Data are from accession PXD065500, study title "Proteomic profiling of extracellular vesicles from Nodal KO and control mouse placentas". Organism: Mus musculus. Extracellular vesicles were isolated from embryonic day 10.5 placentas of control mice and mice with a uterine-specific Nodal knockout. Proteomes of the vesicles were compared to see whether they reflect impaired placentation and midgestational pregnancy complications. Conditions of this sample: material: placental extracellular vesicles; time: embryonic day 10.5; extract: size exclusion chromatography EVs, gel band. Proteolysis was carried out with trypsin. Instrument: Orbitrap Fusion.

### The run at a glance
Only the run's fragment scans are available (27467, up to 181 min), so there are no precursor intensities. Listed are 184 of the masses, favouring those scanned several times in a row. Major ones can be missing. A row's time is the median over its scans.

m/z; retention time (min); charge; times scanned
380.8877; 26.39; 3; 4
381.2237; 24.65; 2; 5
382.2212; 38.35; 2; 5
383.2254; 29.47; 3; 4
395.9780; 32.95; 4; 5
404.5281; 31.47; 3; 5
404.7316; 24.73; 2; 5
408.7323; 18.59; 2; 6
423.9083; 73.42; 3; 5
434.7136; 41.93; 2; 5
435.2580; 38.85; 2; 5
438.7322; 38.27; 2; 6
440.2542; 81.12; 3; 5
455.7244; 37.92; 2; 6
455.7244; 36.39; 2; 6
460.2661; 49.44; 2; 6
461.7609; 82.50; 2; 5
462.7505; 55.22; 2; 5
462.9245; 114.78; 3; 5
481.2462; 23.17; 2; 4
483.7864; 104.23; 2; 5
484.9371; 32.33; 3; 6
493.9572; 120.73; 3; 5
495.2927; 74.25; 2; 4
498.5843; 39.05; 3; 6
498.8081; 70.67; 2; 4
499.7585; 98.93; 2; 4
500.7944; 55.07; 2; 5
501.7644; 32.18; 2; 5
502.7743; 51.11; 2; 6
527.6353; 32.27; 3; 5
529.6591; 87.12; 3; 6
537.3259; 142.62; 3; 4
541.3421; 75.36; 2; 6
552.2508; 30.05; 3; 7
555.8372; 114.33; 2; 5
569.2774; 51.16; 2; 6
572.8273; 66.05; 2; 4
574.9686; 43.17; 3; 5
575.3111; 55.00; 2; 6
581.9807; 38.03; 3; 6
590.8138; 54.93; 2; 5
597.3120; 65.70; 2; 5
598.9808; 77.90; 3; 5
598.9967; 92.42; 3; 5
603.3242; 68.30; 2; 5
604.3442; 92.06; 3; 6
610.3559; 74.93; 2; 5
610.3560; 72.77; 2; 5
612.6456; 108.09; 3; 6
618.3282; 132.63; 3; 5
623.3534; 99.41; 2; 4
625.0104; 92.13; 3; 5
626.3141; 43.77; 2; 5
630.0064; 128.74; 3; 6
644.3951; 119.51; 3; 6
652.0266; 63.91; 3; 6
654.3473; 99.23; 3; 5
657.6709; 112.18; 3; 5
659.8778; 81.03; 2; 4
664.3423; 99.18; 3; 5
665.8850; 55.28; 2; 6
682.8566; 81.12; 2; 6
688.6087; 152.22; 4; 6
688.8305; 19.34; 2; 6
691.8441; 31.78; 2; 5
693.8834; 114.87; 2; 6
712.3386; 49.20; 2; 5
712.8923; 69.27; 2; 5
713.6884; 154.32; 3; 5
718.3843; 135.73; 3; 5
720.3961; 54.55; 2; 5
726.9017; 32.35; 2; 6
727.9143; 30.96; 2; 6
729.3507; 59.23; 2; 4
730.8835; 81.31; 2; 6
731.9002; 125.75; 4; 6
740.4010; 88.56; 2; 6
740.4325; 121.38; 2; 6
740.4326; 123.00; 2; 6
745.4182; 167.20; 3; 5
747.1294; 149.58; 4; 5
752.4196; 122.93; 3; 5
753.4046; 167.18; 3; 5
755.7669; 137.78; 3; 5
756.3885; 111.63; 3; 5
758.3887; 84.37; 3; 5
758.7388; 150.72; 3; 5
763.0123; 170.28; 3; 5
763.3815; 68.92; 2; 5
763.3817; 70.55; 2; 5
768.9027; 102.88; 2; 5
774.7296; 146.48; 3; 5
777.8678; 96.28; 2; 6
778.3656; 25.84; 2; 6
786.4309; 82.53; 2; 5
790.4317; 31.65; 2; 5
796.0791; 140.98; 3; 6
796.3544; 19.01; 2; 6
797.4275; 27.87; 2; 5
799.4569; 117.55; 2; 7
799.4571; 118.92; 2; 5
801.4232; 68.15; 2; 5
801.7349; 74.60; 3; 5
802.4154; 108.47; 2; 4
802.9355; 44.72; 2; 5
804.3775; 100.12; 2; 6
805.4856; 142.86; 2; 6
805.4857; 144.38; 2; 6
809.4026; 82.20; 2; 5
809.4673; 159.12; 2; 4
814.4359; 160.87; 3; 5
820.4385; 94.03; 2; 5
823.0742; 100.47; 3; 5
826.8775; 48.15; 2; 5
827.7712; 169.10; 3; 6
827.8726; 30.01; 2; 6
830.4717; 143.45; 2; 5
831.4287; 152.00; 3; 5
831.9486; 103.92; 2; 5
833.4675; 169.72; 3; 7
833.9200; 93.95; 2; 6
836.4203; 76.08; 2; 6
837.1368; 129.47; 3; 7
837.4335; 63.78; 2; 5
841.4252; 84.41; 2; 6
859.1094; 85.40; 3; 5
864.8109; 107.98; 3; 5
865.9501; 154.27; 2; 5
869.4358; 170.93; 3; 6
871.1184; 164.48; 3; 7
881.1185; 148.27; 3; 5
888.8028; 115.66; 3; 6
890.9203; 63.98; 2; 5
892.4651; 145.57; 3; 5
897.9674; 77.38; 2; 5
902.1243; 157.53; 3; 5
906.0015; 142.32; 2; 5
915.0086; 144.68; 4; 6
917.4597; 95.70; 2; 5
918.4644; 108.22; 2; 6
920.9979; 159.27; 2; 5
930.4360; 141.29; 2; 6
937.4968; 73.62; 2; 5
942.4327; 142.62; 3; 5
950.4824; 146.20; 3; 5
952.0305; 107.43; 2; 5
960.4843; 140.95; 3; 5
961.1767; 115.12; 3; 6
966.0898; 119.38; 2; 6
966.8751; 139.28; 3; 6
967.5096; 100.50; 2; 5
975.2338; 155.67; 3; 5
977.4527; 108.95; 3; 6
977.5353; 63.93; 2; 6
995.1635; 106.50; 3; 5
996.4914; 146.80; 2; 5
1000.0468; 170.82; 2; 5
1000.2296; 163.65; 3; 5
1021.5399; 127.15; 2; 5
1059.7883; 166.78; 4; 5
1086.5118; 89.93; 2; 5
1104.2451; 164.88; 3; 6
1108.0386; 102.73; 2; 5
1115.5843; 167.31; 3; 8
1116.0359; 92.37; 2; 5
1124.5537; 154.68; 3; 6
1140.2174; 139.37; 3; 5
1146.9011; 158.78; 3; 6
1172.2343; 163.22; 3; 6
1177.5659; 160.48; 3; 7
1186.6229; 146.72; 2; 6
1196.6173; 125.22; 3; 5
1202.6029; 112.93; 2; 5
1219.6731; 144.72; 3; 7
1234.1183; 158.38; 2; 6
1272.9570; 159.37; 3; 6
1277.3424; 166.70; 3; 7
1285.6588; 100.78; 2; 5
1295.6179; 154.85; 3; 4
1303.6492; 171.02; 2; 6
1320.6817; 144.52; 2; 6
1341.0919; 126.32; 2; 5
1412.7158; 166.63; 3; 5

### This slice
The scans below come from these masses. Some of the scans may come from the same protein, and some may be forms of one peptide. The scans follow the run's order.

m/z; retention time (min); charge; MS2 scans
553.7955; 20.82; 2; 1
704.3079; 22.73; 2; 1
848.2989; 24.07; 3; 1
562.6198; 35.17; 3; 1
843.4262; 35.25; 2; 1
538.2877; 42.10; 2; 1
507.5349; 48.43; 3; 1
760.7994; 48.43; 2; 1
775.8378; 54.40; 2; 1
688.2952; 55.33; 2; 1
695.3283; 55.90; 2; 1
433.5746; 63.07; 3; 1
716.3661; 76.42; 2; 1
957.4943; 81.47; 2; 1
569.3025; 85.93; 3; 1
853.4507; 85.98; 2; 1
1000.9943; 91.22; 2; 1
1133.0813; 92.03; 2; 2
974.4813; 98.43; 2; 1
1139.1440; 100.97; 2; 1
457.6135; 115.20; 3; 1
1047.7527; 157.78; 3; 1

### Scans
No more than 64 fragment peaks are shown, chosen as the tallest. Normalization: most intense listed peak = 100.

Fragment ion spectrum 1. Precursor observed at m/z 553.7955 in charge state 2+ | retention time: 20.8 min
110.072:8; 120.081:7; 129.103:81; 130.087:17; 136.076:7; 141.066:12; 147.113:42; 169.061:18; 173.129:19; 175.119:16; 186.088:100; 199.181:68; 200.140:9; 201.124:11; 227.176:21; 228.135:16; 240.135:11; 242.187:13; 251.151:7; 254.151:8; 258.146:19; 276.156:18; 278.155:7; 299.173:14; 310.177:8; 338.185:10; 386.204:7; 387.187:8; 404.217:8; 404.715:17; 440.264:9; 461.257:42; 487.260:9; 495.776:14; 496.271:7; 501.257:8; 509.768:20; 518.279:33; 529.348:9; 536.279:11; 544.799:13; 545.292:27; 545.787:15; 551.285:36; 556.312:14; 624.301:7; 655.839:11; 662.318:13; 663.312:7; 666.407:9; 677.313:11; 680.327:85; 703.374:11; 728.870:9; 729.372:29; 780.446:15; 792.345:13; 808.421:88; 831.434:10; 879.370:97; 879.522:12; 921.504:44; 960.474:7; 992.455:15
ID: ANLKEFQEK
Reliability: 99%
Identified fragments: 147.113 is y1 | 276.156 is y2 | 404.217 is y3 | 551.285 is y4 | 680.327 is y5 | 808.421 is y6 | 404.715 is y6²⁺ | 921.504 is y7 | 461.257 is y7²⁺ | 518.279 is y8²⁺ | 186.088 is b2 | 299.173 is b3 | 556.312 is b5 | 703.374 is b6 | 831.434 is b7 | 960.474 is b8 | 129.103 is y1-H2O | 130.087 is y1-NH3 | 258.146 is y2-H2O | 386.204 is y3-H2O | 387.187 is y3-NH3 | 662.318 is y5-H2O | 509.768 is y8-NH3²⁺ | 169.061 is b2-NH3 | 242.187 is int(LK) | 120.081 is immonium F | 663.312 is y5-H2O 13C
Likely interfering peptide: VQVNHAAVLR (2+), giving 175.119 is y1 | 228.135 is b2 | 529.348 is y5 | 666.407 is y6 | 780.446 is y7 | 879.522 is y8

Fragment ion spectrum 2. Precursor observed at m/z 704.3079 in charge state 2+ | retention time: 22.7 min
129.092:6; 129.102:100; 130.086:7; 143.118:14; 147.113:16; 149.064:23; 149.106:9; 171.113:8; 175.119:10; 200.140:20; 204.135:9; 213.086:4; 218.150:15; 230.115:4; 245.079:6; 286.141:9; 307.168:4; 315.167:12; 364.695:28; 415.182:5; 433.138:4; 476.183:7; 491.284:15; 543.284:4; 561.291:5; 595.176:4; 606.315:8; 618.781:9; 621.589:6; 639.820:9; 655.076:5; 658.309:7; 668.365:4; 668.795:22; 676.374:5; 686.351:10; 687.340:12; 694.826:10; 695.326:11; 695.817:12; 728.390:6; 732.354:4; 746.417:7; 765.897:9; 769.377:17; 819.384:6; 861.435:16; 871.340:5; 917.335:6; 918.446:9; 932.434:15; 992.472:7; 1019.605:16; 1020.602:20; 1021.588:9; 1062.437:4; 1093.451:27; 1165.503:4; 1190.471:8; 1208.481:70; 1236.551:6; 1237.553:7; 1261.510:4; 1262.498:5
ID: AKDC[+58.0055]YYDSSVAK
Reliability: 90%
Identified fragments: 147.113 is y1 | 218.150 is y2 | 491.284 is y5 | 606.315 is y6 | 769.377 is y7 | 932.434 is y8 | 1093.451 is y9 | 1208.481 is y10 | 668.795 is y11²⁺ | 200.140 is b2 | 315.167 is b3 | 476.183 is b4 | 917.335 is b7 | 1190.471 is b10 | 1261.510 is b11 | 129.102 is y1-H2O | 130.086 is y1-NH3 | 1262.498 is b11 13C

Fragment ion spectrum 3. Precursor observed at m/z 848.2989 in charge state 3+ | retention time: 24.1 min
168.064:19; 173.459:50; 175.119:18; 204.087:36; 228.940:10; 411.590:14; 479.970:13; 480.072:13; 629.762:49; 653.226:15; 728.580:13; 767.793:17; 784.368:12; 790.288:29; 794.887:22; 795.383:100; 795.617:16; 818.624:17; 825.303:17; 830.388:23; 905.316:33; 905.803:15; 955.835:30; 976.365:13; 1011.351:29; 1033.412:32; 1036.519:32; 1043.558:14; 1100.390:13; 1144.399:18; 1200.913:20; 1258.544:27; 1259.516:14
ID: AAGGSC[+58.0055]QTC[+58.0055]DC[+58.0055]NPQGSVHSDC[+58.0055]DR
Reliability: 90%
Identified fragments: 175.119 is y1 | 653.226 is y5 | 790.288 is y6 | 976.365 is y8 | 1033.412 is y9 | 1258.544 is y11 | 629.762 is y11²⁺ | 905.316 is y15²⁺ | 955.835 is y16²⁺ | 1100.390 is y18²⁺ | 1200.913 is y21²⁺ | 1011.351 is y17-NH3²⁺ | 905.803 is y15²⁺ 13C

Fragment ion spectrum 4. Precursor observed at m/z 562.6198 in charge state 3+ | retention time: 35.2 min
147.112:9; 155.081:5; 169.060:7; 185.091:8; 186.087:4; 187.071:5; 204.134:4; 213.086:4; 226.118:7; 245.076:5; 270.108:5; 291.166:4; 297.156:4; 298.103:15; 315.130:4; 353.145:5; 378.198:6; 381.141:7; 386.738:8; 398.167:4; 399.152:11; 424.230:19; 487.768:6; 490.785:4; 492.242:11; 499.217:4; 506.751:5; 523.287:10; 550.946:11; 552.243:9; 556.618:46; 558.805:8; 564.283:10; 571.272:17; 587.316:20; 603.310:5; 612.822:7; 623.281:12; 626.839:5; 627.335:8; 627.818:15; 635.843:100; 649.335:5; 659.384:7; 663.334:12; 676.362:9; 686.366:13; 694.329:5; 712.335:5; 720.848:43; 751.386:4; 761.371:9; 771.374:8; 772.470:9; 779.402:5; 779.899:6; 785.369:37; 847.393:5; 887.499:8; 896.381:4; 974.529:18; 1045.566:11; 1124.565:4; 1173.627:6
ID: QGETPGAASDLNRLEK
Reliability: 99%
Identified fragments: 147.112 is y1 | 659.384 is y5 | 772.470 is y6 | 386.738 is y6²⁺ | 887.499 is y7 | 974.529 is y8 | 487.768 is y8²⁺ | 1045.566 is y9 | 523.287 is y9²⁺ | 558.805 is y10²⁺ | 1173.627 is y11 | 587.316 is y11²⁺ | 635.843 is y12²⁺ | 686.366 is y13²⁺ | 779.402 is y15²⁺ | 186.087 is b2 | 315.130 is b3 | 712.335 is b8 | 626.839 is y12-H2O²⁺ | 627.335 is y12-NH3²⁺ | 169.060 is b2-NH3 | 298.103 is b3-NH3 | 398.167 is b4-H2O | 399.152 is b4-NH3 | 552.243 is b6-H2O | 623.281 is b7-H2O | 896.381 is b10-H2O | 761.371 is b15-H2O²⁺ | 556.618 is precursor-H2O³⁺ | 155.081 is int(PG) | 187.071 is int(GE) | 226.118 is int(PGA) | 297.156 is int(PGAA) | 499.217 is int(PGAASD) | 779.899 is y15²⁺ 13C

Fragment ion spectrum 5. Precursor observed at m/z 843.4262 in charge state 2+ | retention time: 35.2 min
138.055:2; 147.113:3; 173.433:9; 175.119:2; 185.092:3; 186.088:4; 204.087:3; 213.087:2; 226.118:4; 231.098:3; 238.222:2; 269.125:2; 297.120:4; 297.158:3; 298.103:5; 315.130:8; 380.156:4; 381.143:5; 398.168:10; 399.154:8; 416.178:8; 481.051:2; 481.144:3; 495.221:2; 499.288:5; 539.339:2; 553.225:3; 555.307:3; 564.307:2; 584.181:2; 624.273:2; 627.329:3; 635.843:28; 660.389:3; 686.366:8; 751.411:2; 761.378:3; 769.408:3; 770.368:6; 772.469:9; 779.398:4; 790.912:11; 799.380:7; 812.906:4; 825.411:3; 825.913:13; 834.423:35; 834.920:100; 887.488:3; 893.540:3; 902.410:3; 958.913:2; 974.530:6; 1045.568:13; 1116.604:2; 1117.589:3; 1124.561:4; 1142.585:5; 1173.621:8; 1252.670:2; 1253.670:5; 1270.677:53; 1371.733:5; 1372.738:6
The same neutral mass as scan 4, at another charge and at about the same time. Shared peaks include scan 4's y6, y7, y8, y9, y11, y12²⁺, y13²⁺ and y15²⁺.
ID: QGETPGAASDLNRLEK
Reliability: 99%
Identified fragments: 147.113 is y1 | 772.469 is y6 | 887.488 is y7 | 974.530 is y8 | 1045.568 is y9 | 1116.604 is y10 | 1173.621 is y11 | 1270.677 is y12 | 635.843 is y12²⁺ | 1371.733 is y13 | 686.366 is y13²⁺ | 779.398 is y15²⁺ | 186.088 is b2 | 315.130 is b3 | 416.178 is b4 | 770.368 is b15²⁺ | 1252.670 is y12-H2O | 627.329 is y12-NH3²⁺ | 297.120 is b3-H2O | 298.103 is b3-NH3 | 398.168 is b4-H2O | 399.154 is b4-NH3 | 495.221 is b5-H2O | 553.225 is b6-NH3 | 834.423 is precursor-H2O²⁺ | 834.920 is precursor-NH3²⁺ | 213.087 is int(ET-H2O) | 226.118 is int(PGA) | 231.098 is int(ET) | 297.158 is int(PGAA) | 1117.589 is y10 13C | 1372.738 is y13 13C

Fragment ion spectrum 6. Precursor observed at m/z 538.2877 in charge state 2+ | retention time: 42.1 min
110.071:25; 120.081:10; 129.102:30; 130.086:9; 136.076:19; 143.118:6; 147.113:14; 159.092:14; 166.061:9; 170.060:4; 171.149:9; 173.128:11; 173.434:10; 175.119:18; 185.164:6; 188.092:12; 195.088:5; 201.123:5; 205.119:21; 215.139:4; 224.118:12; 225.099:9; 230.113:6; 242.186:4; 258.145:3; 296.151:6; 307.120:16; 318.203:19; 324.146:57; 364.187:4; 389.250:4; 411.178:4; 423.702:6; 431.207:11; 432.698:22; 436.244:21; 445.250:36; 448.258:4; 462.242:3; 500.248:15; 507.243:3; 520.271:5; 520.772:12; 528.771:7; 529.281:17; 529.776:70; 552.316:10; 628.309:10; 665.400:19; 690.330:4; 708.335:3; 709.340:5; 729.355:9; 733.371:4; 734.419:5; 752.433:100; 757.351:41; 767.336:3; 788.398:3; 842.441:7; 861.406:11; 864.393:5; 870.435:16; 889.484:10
ID: WHSIYITR
Reliability: 99%
Identified fragments: 175.119 is y1 | 389.250 is y3 | 552.316 is y4 | 665.400 is y5 | 752.433 is y6 | 889.484 is y7 | 445.250 is y7²⁺ | 324.146 is b2 | 411.178 is b3 | 734.419 is y6-H2O | 436.244 is y7-H2O²⁺ | 296.151 is a2 | 529.281 is precursor-H2O²⁺ | 529.776 is precursor-NH3²⁺ | 173.128 is int(SI-CO) | 201.123 is int(SI) | 215.139 is int(IT) | 225.099 is int(HS) | 364.187 is int(SIY) | 110.071 is immonium H | 136.076 is immonium Y | 159.092 is immonium W

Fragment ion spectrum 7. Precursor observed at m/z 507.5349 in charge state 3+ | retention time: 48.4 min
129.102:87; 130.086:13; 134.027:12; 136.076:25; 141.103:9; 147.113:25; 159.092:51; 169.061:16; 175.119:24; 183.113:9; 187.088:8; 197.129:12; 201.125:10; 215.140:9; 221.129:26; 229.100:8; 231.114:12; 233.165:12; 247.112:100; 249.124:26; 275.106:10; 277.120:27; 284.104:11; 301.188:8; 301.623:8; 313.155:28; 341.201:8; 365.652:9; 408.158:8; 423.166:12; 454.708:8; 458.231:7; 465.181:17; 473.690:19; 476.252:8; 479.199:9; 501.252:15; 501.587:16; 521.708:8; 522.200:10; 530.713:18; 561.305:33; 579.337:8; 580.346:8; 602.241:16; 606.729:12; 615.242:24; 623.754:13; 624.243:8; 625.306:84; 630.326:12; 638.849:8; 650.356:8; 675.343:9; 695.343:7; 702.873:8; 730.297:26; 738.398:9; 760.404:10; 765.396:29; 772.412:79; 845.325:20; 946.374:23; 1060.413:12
ID: C[+58.0055]LWNTDGAHC[+58.0055]ER
Reliability: 90%
Identified fragments: 175.119 is y1 | 465.181 is y3 | 602.241 is y4 | 301.623 is y4²⁺ | 730.297 is y6 | 365.652 is y6²⁺ | 845.325 is y7 | 423.166 is y7²⁺ | 946.374 is y8 | 473.690 is y8²⁺ | 1060.413 is y9 | 530.713 is y9²⁺ | 623.754 is y10²⁺ | 275.106 is b2 | 521.708 is y9-H2O²⁺ | 522.200 is y9-NH3²⁺ | 615.242 is y10-NH3²⁺ | 134.027 is a1 | 247.112 is a2 | 159.092 is immonium W

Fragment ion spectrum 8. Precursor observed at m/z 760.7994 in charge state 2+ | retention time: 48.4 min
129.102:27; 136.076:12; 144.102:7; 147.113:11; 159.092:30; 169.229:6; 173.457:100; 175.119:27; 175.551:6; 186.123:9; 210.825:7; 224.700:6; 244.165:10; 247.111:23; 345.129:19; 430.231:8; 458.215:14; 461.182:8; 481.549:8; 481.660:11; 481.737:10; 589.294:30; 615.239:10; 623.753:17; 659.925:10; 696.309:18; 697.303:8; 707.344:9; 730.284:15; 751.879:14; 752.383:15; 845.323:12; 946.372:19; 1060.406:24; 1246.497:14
Same neutral mass as scan 7, in a different charge state and at about the same time. Shared peaks include that scan's y1, y6, y7, y8, y9 and y10²⁺.
ID: C[+58.0055]LWNTDGAHC[+58.0055]ER
Reliability: 90%
Identified fragments: 175.119 is y1 | 730.284 is y6 | 845.323 is y7 | 946.372 is y8 | 1060.406 is y9 | 1246.497 is y10 | 623.753 is y10²⁺ | 461.182 is b3 | 615.239 is y10-NH3²⁺ | 247.111 is a2 | 159.092 is immonium W

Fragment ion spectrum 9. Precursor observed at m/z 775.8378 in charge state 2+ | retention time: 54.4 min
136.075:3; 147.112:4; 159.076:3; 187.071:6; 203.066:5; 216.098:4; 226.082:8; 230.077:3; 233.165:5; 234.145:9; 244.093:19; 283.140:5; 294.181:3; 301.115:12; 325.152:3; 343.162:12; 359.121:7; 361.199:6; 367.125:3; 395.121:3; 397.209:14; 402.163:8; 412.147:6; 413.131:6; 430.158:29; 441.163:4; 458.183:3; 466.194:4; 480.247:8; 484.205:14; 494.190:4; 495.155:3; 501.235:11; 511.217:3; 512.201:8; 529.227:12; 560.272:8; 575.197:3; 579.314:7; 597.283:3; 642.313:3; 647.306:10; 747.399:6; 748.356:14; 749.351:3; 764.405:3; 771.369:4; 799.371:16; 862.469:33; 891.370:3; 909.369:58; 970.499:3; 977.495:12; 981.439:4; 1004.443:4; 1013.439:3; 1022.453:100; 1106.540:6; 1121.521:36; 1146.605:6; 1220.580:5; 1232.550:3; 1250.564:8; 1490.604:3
ID: ADNEVIC[+58.0055]TSYYSK
Reliability: 90%
Identified fragments: 147.112 is y1 | 234.145 is y2 | 397.209 is y3 | 560.272 is y4 | 647.306 is y5 | 748.356 is y6 | 909.369 is y7 | 1022.453 is y8 | 1121.521 is y9 | 1250.564 is y10 | 187.071 is b2 | 301.115 is b3 | 430.158 is b4 | 529.227 is b5 | 642.313 is b6 | 1004.443 is y8-H2O | 1232.550 is y10-H2O | 412.147 is b4-H2O | 413.131 is b4-NH3 | 511.217 is b5-H2O | 512.201 is b5-NH3 | 159.076 is a2 | 402.163 is a4 | 501.235 is a5 | 216.098 is int(NE-CO) | 226.082 is int(NE-H2O) | 230.077 is int(DN) | 244.093 is int(NE) | 325.152 is int(NEV-H2O) | 343.162 is int(NEV) | 359.121 is int(DNE) | 458.183 is int(DNEV) | 136.075 is immonium Y | 749.351 is y6 13C

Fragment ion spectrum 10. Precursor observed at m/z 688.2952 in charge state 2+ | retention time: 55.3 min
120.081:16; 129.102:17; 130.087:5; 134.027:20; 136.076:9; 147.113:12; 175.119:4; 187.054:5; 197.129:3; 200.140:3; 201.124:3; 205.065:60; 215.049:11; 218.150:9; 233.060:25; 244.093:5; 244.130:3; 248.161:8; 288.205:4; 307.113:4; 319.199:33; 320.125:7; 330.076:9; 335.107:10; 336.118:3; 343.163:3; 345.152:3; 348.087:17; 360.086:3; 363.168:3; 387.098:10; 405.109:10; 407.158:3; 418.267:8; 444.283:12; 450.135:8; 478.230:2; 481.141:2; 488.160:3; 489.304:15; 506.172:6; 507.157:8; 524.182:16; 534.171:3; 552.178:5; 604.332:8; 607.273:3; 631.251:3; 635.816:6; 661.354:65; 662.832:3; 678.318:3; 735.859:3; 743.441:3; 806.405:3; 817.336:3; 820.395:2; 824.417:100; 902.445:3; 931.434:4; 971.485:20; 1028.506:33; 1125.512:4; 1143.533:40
ID: C[+58.0055]ADGFYGDAVTAK
Reliability: 90%
Identified fragments: 147.113 is y1 | 218.150 is y2 | 319.199 is y3 | 418.267 is y4 | 489.304 is y5 | 604.332 is y6 | 661.354 is y7 | 824.417 is y8 | 971.485 is y9 | 1028.506 is y10 | 1143.533 is y11 | 233.060 is b2 | 348.087 is b3 | 405.109 is b4 | 552.178 is b5 | 129.102 is y1-H2O | 130.087 is y1-NH3 | 200.140 is y2-H2O | 201.124 is y2-NH3 | 806.405 is y8-H2O | 215.049 is b2-H2O | 330.076 is b3-H2O | 387.098 is b4-H2O | 534.171 is b5-H2O | 134.027 is a1 | 205.065 is a2 | 524.182 is a5 | 244.093 is int(ADG) | 320.125 is int(DGF) | 336.118 is int(YGD) | 343.163 is int(GDAV) | 407.158 is int(YGDA) | 120.081 is immonium F | 136.076 is immonium Y

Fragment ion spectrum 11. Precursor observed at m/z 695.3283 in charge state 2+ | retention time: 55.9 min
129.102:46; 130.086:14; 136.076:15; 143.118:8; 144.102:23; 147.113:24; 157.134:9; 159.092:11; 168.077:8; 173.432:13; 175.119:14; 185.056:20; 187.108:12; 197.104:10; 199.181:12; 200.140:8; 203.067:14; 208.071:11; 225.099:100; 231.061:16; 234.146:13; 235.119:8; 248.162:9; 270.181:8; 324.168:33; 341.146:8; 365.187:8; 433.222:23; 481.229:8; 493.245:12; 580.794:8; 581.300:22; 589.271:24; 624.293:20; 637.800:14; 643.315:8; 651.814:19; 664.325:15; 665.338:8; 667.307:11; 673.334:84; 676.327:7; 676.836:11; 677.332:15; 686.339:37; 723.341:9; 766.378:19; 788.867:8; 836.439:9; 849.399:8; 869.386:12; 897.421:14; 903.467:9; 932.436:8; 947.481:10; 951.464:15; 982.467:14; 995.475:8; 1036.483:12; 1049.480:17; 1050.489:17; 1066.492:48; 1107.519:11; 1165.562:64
ID: SHVDDLVMQMSK
Reliability: 99%
Identified fragments: 147.113 is y1 | 234.146 is y2 | 365.187 is y3 | 493.245 is y4 | 624.293 is y5 | 836.439 is y7 | 951.464 is y8 | 1066.492 is y9 | 1165.562 is y10 | 651.814 is y11²⁺ | 225.099 is b2 | 324.168 is b3 | 667.307 is b6 | 766.378 is b7 | 897.421 is b8 | 129.102 is y1-H2O | 130.086 is y1-NH3 | 197.104 is a2 | 203.067 is int(DD-CO) | 231.061 is int(DD)

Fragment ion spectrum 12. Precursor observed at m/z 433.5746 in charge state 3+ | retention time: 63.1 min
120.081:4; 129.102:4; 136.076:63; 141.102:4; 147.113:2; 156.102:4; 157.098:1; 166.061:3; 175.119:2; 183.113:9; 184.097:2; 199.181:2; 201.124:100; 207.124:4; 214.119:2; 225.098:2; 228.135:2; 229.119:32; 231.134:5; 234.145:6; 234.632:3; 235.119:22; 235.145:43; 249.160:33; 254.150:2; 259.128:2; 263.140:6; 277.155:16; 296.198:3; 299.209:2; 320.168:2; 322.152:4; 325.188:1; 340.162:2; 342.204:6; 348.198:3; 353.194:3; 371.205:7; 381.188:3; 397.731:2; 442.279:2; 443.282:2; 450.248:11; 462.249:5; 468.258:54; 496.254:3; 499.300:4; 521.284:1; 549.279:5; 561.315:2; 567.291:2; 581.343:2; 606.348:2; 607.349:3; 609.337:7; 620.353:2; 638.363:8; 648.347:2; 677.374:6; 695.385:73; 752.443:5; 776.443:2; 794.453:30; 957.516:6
ID: DLIYVGGLPHSK
Reliability: 99%
Identified fragments: 147.113 is y1 | 234.145 is y2 | 371.205 is y3 | 468.258 is y4 | 234.632 is y4²⁺ | 581.343 is y5 | 638.363 is y6 | 695.385 is y7 | 348.198 is y7²⁺ | 794.453 is y8 | 397.731 is y8²⁺ | 957.516 is y9 | 229.119 is b2 | 342.204 is b3 | 129.102 is y1-H2O | 353.194 is y3-H2O | 450.248 is y4-H2O | 620.353 is y6-H2O | 677.374 is y7-H2O | 776.443 is y8-H2O | 201.124 is a2 | 157.098 is int(VG) | 207.124 is int(PH-CO) | 214.119 is int(VGG) | 225.098 is int(HS) | 228.135 is int(GGL) | 235.119 is int(PH) | 235.145 is int(YV-CO) | 249.160 is int(IY-CO) | 263.140 is int(YV) | 277.155 is int(IY) | 322.152 is int(PHS) | 325.188 is int(GGLP) | 136.076 is immonium Y

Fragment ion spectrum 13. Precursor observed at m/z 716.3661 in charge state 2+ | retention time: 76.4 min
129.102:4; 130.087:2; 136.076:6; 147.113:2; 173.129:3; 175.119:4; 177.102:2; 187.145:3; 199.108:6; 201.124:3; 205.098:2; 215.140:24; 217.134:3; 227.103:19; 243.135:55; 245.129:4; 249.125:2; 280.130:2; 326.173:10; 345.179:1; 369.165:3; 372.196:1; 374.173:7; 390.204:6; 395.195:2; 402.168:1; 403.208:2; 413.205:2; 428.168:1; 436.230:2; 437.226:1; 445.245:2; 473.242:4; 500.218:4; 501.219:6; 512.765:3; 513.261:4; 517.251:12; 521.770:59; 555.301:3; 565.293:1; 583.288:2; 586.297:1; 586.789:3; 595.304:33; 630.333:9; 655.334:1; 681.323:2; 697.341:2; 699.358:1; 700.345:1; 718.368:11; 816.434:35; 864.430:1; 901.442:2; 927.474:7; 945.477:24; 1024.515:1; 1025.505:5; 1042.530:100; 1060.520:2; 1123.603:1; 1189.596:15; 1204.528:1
ID: LEFPEVSINNNR
Reliability: 99%
Identified fragments: 175.119 is y1 | 403.208 is y3 | 517.251 is y4 | 630.333 is y5 | 816.434 is y7 | 945.477 is y8 | 473.242 is y8²⁺ | 1042.530 is y9 | 521.770 is y9²⁺ | 1189.596 is y10 | 595.304 is y10²⁺ | 243.135 is b2 | 390.204 is b3 | 500.218 is y4-NH3 | 699.358 is y6-H2O | 700.345 is y6-NH3 | 927.474 is y8-H2O | 1024.515 is y9-H2O | 1025.505 is y9-NH3 | 512.765 is y9-H2O²⁺ | 513.261 is y9-NH3²⁺ | 586.297 is y10-H2O²⁺ | 586.789 is y10-NH3²⁺ | 372.196 is b3-H2O | 215.140 is a2 | 173.129 is int(SI-CO) | 199.108 is int(PE-CO) | 201.124 is int(SI) | 217.134 is int(FP-CO) | 227.103 is int(PE) | 245.129 is int(FP) | 326.173 is int(PEV) | 374.173 is int(EFP) | 413.205 is int(PEVS)

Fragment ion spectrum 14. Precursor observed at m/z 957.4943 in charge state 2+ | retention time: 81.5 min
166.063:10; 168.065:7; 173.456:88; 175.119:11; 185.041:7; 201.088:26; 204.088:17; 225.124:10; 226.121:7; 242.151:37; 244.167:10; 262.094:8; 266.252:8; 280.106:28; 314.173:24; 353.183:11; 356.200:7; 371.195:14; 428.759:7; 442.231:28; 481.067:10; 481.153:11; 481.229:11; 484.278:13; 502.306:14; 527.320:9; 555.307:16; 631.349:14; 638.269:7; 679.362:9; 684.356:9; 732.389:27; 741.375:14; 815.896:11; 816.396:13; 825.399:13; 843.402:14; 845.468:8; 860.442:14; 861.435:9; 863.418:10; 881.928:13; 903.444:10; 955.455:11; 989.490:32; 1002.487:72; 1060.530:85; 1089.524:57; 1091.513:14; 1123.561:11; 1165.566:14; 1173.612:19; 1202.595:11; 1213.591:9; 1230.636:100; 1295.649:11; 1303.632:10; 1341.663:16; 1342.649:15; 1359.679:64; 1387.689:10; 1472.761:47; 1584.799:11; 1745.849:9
ID: AEIQLEGIAEQTENLQK
Reliability: 99%
Identified fragments: 631.349 is y5 | 732.389 is y6 | 860.442 is y7 | 989.490 is y8 | 1060.530 is y9 | 1173.612 is y10 | 1230.636 is y11 | 1359.679 is y12 | 1472.761 is y13 | 201.088 is b2 | 314.173 is b3 | 442.231 is b4 | 684.356 is b6 | 741.375 is b7 | 1341.663 is y12-H2O | 1342.649 is y12-NH3 | 1165.566 is b11-NH3 | 242.151 is int(IQ) | 353.183 is int(EIQ-H2O) | 371.195 is int(EIQ) | 484.278 is int(EIQL) | 861.435 is y7 13C

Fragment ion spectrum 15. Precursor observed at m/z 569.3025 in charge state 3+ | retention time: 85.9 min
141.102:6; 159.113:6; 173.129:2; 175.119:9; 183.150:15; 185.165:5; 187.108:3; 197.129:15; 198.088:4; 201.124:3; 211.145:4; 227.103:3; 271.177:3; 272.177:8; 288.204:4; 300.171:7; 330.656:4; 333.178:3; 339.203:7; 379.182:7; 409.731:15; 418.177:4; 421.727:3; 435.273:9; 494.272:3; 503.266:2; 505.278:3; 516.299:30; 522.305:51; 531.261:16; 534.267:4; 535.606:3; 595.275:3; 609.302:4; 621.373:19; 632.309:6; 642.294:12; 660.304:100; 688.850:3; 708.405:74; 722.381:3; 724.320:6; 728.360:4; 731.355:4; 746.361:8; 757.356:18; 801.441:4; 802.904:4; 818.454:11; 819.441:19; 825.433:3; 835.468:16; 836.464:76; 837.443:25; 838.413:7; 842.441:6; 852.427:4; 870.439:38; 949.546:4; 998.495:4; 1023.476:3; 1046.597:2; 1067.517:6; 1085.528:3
ID: KGC[+58.0055]ALEPIQSVSFLR
Reliability: 90%
Identified fragments: 175.119 is y1 | 288.204 is y2 | 435.273 is y3 | 522.305 is y4 | 621.373 is y5 | 708.405 is y6 | 836.464 is y7 | 949.546 is y8 | 1046.597 is y9 | 418.177 is b4 | 531.261 is b5 | 660.304 is b6 | 330.656 is b6²⁺ | 757.356 is b7 | 379.182 is b7²⁺ | 870.439 is b8 | 998.495 is b9 | 1085.528 is b10 | 271.177 is y2-NH3 | 505.278 is y4-NH3 | 818.454 is y7-H2O | 819.441 is y7-NH3 | 409.731 is y7-H2O²⁺ | 642.294 is b6-H2O | 852.427 is b8-H2O | 1067.517 is b10-H2O | 534.267 is b10-H2O²⁺ | 503.266 is a5 | 632.309 is a6 | 842.441 is a8 | 159.113 is int(SV-CO) | 183.150 is int(PI-CO) | 187.108 is int(SV) | 211.145 is int(PI) | 227.103 is int(EP) | 339.203 is int(PIQ)

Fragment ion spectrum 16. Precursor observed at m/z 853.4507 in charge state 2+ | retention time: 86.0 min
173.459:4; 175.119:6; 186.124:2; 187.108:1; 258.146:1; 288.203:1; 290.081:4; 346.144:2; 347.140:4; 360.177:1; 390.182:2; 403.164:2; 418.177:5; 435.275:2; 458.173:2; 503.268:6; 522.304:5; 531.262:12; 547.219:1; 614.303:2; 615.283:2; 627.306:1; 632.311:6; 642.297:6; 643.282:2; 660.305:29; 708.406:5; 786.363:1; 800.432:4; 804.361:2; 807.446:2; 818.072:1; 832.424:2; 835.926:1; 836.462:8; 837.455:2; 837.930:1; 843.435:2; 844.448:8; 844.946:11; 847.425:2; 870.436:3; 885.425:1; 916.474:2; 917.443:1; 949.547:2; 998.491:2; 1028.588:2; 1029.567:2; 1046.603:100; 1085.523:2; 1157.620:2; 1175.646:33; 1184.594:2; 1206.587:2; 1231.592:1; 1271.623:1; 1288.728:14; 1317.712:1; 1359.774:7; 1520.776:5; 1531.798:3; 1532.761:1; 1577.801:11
Same neutral mass as scan 15, in a different charge state and at about the same time. Recurring here: that scan's y1, y2, y3, y4, y6, y7, y8 and y9.
ID: KGC[+58.0055]ALEPIQSVSFLR
Reliability: 90%
Identified fragments: 175.119 is y1 | 288.203 is y2 | 435.275 is y3 | 522.304 is y4 | 708.406 is y6 | 836.462 is y7 | 949.547 is y8 | 1046.603 is y9 | 1175.646 is y10 | 1288.728 is y11 | 1359.774 is y12 | 1520.776 is y13 | 1577.801 is y14 | 186.124 is b2 | 347.140 is b3 | 418.177 is b4 | 531.262 is b5 | 660.305 is b6 | 870.436 is b8 | 998.491 is b9 | 1085.523 is b10 | 1184.594 is b11 | 1271.623 is b12 | 1531.798 is b14 | 1028.588 is y9-H2O | 1029.567 is y9-NH3 | 1157.620 is y10-H2O | 642.297 is b6-H2O | 643.282 is b6-NH3 | 627.306 is b12-H2O²⁺ | 390.182 is a4 | 503.268 is a5 | 632.311 is a6 | 844.448 is precursor-H2O²⁺ | 844.946 is precursor-NH3²⁺ | 187.108 is int(SV) | 290.081 is int(GC[+58.0055]A) | 346.144 is int(C[+58.0055]AL) | 403.164 is int(GC[+58.0055]AL) | 837.455 is y7 13C

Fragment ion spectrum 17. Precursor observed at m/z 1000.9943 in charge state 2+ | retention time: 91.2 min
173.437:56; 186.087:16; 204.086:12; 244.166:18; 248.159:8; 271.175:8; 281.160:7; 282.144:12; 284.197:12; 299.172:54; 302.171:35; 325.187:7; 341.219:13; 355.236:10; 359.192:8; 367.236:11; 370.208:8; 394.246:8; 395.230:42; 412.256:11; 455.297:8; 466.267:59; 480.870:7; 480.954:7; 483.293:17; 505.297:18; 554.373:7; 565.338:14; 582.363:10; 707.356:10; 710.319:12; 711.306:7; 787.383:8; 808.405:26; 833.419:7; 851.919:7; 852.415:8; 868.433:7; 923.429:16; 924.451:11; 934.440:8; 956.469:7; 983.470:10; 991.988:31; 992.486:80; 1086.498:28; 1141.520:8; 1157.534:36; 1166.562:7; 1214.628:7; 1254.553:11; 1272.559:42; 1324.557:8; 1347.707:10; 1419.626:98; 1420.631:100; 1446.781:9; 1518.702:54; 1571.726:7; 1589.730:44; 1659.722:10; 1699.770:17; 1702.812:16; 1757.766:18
ID: QGLLAVFDAYDTSDKETK
Reliability: 99%
Identified fragments: 248.159 is y2 | 505.297 is y4 | 707.356 is y6 | 808.405 is y7 | 923.429 is y8 | 1086.498 is y9 | 1157.534 is y10 | 1272.559 is y11 | 1419.626 is y12 | 710.319 is y12²⁺ | 1518.702 is y13 | 1589.730 is y14 | 1702.812 is y15 | 851.919 is y15²⁺ | 186.087 is b2 | 299.172 is b3 | 412.256 is b4 | 483.293 is b5 | 582.363 is b6 | 359.192 is y3-H2O | 1254.553 is y11-H2O | 1571.726 is y14-H2O | 281.160 is b3-H2O | 282.144 is b3-NH3 | 394.246 is b4-H2O | 395.230 is b4-NH3 | 466.267 is b5-NH3 | 565.338 is b6-NH3 | 271.175 is a3 | 455.297 is a5 | 554.373 is a6 | 991.988 is precursor-H2O²⁺ | 992.486 is precursor-NH3²⁺ | 284.197 is int(GLL) | 355.236 is int(GLLA) | 852.415 is y15²⁺ 13C | 1420.631 is y12 13C

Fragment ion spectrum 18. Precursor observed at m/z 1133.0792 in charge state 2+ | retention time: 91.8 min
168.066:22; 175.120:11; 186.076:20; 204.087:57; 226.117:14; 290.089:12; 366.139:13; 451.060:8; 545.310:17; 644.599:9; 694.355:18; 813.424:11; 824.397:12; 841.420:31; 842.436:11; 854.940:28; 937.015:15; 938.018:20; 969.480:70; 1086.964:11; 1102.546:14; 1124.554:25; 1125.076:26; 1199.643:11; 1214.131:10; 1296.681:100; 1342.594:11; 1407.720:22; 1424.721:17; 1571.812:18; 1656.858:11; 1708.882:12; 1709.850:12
ID: GTIEGVHFQPPDTLLDAEAVR
Reliability: 90%
Identified fragments: 175.120 is y1 | 545.310 is y5 | 1199.643 is y11 | 1296.681 is y12 | 1424.721 is y13 | 1571.812 is y14 | 1708.882 is y15 | 854.940 is y15²⁺ | 694.355 is b7 | 841.420 is b8 | 969.480 is b9 | 1407.720 is y13-NH3 | 813.424 is a8 | 1124.554 is precursor-NH3²⁺ | 226.117 is int(QP) | 842.436 is b8 13C

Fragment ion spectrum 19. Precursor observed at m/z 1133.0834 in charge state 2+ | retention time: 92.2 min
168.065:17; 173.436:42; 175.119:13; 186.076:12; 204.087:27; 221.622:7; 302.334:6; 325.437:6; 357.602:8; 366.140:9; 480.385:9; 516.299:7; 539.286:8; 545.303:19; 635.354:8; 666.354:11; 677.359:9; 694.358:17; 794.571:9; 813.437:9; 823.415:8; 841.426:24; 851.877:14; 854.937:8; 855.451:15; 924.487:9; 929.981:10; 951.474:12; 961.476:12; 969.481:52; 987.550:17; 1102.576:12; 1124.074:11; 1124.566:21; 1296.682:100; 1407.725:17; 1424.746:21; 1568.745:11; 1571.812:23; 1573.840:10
The same precursor as scan 18 and at about the same time. The peaks in common include scan 18's b8, b9, y1, y5, y12, y13, y14 and y15²⁺.
ID: GTIEGVHFQPPDTLLDAEAVR
Reliability: 90%
Identified fragments: 175.119 is y1 | 545.303 is y5 | 987.550 is y9 | 1102.576 is y10 | 1296.682 is y12 | 1424.746 is y13 | 1571.812 is y14 | 854.937 is y15²⁺ | 694.358 is b7 | 841.426 is b8 | 969.481 is b9 | 1407.725 is y13-NH3 | 539.286 is b6-H2O | 823.415 is b8-H2O | 951.474 is b9-H2O | 666.354 is a7 | 813.437 is a8 | 1124.074 is precursor-H2O²⁺ | 1124.566 is precursor-NH3²⁺ | 855.451 is y15²⁺ 13C

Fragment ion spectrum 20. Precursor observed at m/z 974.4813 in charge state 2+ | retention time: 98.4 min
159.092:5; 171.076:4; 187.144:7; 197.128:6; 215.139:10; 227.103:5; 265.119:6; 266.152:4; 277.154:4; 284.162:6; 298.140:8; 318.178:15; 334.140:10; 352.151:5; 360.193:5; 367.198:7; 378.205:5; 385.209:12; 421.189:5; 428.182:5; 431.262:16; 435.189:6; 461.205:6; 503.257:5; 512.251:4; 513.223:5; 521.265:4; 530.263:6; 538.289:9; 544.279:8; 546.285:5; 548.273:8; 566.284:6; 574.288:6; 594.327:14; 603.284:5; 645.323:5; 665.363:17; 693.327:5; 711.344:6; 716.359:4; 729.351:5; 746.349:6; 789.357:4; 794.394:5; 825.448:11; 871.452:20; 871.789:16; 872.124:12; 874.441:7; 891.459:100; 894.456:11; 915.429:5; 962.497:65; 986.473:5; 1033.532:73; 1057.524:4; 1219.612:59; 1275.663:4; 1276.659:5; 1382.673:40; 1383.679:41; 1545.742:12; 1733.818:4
ID: LTSTYYWAAPEAYLGNK
Reliability: 99%
Identified fragments: 318.178 is y3 | 431.262 is y4 | 594.327 is y5 | 665.363 is y6 | 891.459 is y8 | 962.497 is y9 | 1033.532 is y10 | 1219.612 is y11 | 1382.673 is y12 | 1545.742 is y13 | 1733.818 is y15 | 215.139 is b2 | 566.284 is b5 | 729.351 is b6 | 915.429 is b7 | 986.473 is b8 | 874.441 is y8-NH3 | 197.128 is b2-H2O | 284.162 is b3-H2O | 385.209 is b4-H2O | 548.273 is b5-H2O | 187.144 is a2 | 538.289 is a5 | 227.103 is int(PE) | 265.119 is int(TY) | 277.154 is int(YL) | 298.140 is int(APE) | 334.140 is int(STY-H2O) | 352.151 is int(STY) | 421.189 is int(YWA) | 428.182 is int(TYY) | 461.205 is int(PEAY) | 574.288 is int(PEAYL) | 159.092 is immonium W | 1383.679 is y12 13C

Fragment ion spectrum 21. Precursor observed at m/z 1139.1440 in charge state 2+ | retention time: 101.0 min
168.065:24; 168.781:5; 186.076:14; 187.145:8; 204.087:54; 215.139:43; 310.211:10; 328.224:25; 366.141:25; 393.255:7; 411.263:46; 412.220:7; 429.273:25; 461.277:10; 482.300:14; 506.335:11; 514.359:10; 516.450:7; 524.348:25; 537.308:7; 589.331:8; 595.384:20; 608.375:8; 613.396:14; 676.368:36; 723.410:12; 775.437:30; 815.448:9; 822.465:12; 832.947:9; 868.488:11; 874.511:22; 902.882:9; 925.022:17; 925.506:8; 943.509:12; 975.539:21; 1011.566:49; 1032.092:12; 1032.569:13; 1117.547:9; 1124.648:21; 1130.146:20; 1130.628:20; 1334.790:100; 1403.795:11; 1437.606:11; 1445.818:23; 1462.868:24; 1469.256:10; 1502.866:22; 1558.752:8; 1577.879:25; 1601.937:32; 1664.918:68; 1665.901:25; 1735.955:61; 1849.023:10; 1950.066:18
ID: TLITLASDQPLLHVVSQSNLK
Reliability: 99%
Identified fragments: 461.277 is y4 | 589.331 is y5 | 676.368 is y6 | 775.437 is y7 | 874.511 is y8 | 1011.566 is y9 | 1124.648 is y10 | 1334.790 is y12 | 1462.868 is y13 | 1577.879 is y14 | 1664.918 is y15 | 832.947 is y15²⁺ | 1735.955 is y16 | 868.488 is y16²⁺ | 1849.023 is y17 | 925.022 is y17²⁺ | 1950.066 is y18 | 975.539 is y18²⁺ | 1032.092 is y19²⁺ | 215.139 is b2 | 328.224 is b3 | 429.273 is b4 | 613.396 is b6 | 815.448 is b8 | 943.509 is b9 | 1403.795 is b13 | 1502.866 is b14 | 1601.937 is b15 | 1445.818 is y13-NH3 | 723.410 is y13-NH3²⁺ | 310.211 is b3-H2O | 411.263 is b4-H2O | 524.348 is b5-H2O | 595.384 is b6-H2O | 925.506 is b9-H2O | 187.145 is a2 | 1130.146 is precursor-H2O²⁺ | 1130.628 is precursor-NH3²⁺ | 1665.901 is y15 13C

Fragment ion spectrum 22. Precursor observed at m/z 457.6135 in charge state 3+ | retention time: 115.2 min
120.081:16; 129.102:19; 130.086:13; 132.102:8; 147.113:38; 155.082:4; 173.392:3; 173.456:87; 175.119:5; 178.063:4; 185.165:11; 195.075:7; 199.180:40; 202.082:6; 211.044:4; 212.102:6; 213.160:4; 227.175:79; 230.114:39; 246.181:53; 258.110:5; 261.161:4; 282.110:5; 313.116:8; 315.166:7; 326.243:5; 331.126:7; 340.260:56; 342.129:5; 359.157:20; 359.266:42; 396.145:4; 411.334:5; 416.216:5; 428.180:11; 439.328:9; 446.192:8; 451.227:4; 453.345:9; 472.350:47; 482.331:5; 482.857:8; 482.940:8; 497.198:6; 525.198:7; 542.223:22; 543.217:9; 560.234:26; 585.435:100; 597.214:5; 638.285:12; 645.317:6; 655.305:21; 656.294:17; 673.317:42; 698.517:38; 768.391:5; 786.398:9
ID: TQESNLLLLLVK
Reliability: 99%
Identified fragments: 147.113 is y1 | 246.181 is y2 | 359.266 is y3 | 472.350 is y4 | 585.435 is y5 | 698.517 is y6 | 230.114 is b2 | 359.157 is b3 | 446.192 is b4 | 560.234 is b5 | 673.317 is b6 | 786.398 is b7 | 129.102 is y1-H2O | 130.086 is y1-NH3 | 212.102 is b2-H2O | 342.129 is b3-NH3 | 428.180 is b4-H2O | 542.223 is b5-H2O | 655.305 is b6-H2O | 656.294 is b6-NH3 | 768.391 is b7-H2O | 645.317 is a6 | 185.165 is int(LV-CO) | 199.180 is int(LL-CO) | 202.082 is int(SN) | 213.160 is int(LV) | 227.175 is int(LL) | 258.110 is int(QE) | 313.116 is int(ESN-H2O) | 315.166 is int(SNL) | 326.243 is int(LLV) | 331.126 is int(ESN) | 340.260 is int(LLL) | 439.328 is int(LLLV) | 453.345 is int(LLLL) | 543.217 is b5-H2O 13C

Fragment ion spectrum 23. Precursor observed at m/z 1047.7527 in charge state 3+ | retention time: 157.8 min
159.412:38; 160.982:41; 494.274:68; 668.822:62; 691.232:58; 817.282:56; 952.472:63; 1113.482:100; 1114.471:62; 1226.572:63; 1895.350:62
ID: GDNPQGC[+58.0055]SPC[+58.0055]FC[+58.0055]FGLSQLC[+58.0055]SELEGYVR
Reliability: 60%
Next best: anything else (prob. 40%)
Identified fragments: 494.274 is y4 | 952.472 is y8 | 1113.482 is y9 | 1226.572 is y10 | 1114.471 is y18²⁺ | 817.282 is b8 | 668.822 is y11-H2O²⁺

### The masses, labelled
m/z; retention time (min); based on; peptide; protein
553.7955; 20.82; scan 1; ANLKEFQEK; Lama1
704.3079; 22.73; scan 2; AKDC[+58.0055]YYDSSVAK; Lama1
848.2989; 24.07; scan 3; AAGGSC[+58.0055]QTC[+58.0055]DC[+58.0055]NPQGSVHSDC[+58.0055]DR; Lama1
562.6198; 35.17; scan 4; QGETPGAASDLNRLEK; Lama1
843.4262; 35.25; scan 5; QGETPGAASDLNRLEK; Lama1
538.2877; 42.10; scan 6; WHSIYITR; Lama1
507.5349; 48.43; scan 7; C[+58.0055]LWNTDGAHC[+58.0055]ER; Lama1
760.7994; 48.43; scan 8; C[+58.0055]LWNTDGAHC[+58.0055]ER; Lama1
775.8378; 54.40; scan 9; ADNEVIC[+58.0055]TSYYSK; Lama1
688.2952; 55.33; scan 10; C[+58.0055]ADGFYGDAVTAK; Lama1
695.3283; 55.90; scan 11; SHVDDLVMQMSK; Lama1
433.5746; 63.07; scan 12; DLIYVGGLPHSK; Lama1
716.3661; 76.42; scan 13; LEFPEVSINNNR; Lama1
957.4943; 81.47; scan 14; AEIQLEGIAEQTENLQK; Lama1
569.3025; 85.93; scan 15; KGC[+58.0055]ALEPIQSVSFLR; Lama1
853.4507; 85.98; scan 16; KGC[+58.0055]ALEPIQSVSFLR; Lama1
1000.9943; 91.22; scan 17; QGLLAVFDAYDTSDKETK; Lama1
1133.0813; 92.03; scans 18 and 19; GTIEGVHFQPPDTLLDAEAVR; Lama1
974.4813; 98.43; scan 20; LTSTYYWAAPEAYLGNK; Lama1
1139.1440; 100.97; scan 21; TLITLASDQPLLHVVSQSNLK; Lama1
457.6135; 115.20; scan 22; TQESNLLLLLVK; Lama1
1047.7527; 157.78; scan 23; GDNPQGC[+58.0055]SPC[+58.0055]FC[+58.0055]FGLSQLC[+58.0055]SELEGYVR (uncertain); Lama1, if the peptide is right

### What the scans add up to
- Scans 1, 2, 3, 4, 5, 6, 7, 8, 9, 10, 11, 12, 13, 14, 15, 16, 17, 18, 19, 20, 21 and 22: 18 peptides of Laminin subunit alpha-1 (Lama1, P19137). These scans cover residues 183-195, 340-351, 570-586, 880-904, 1175-1216, 1508-1530, 1622-1638, 1782-1802, 1857-1868, 2196-2215, 2405-2450 and 2486-2500 of its 3083 residues. Scan 23 may belong here too.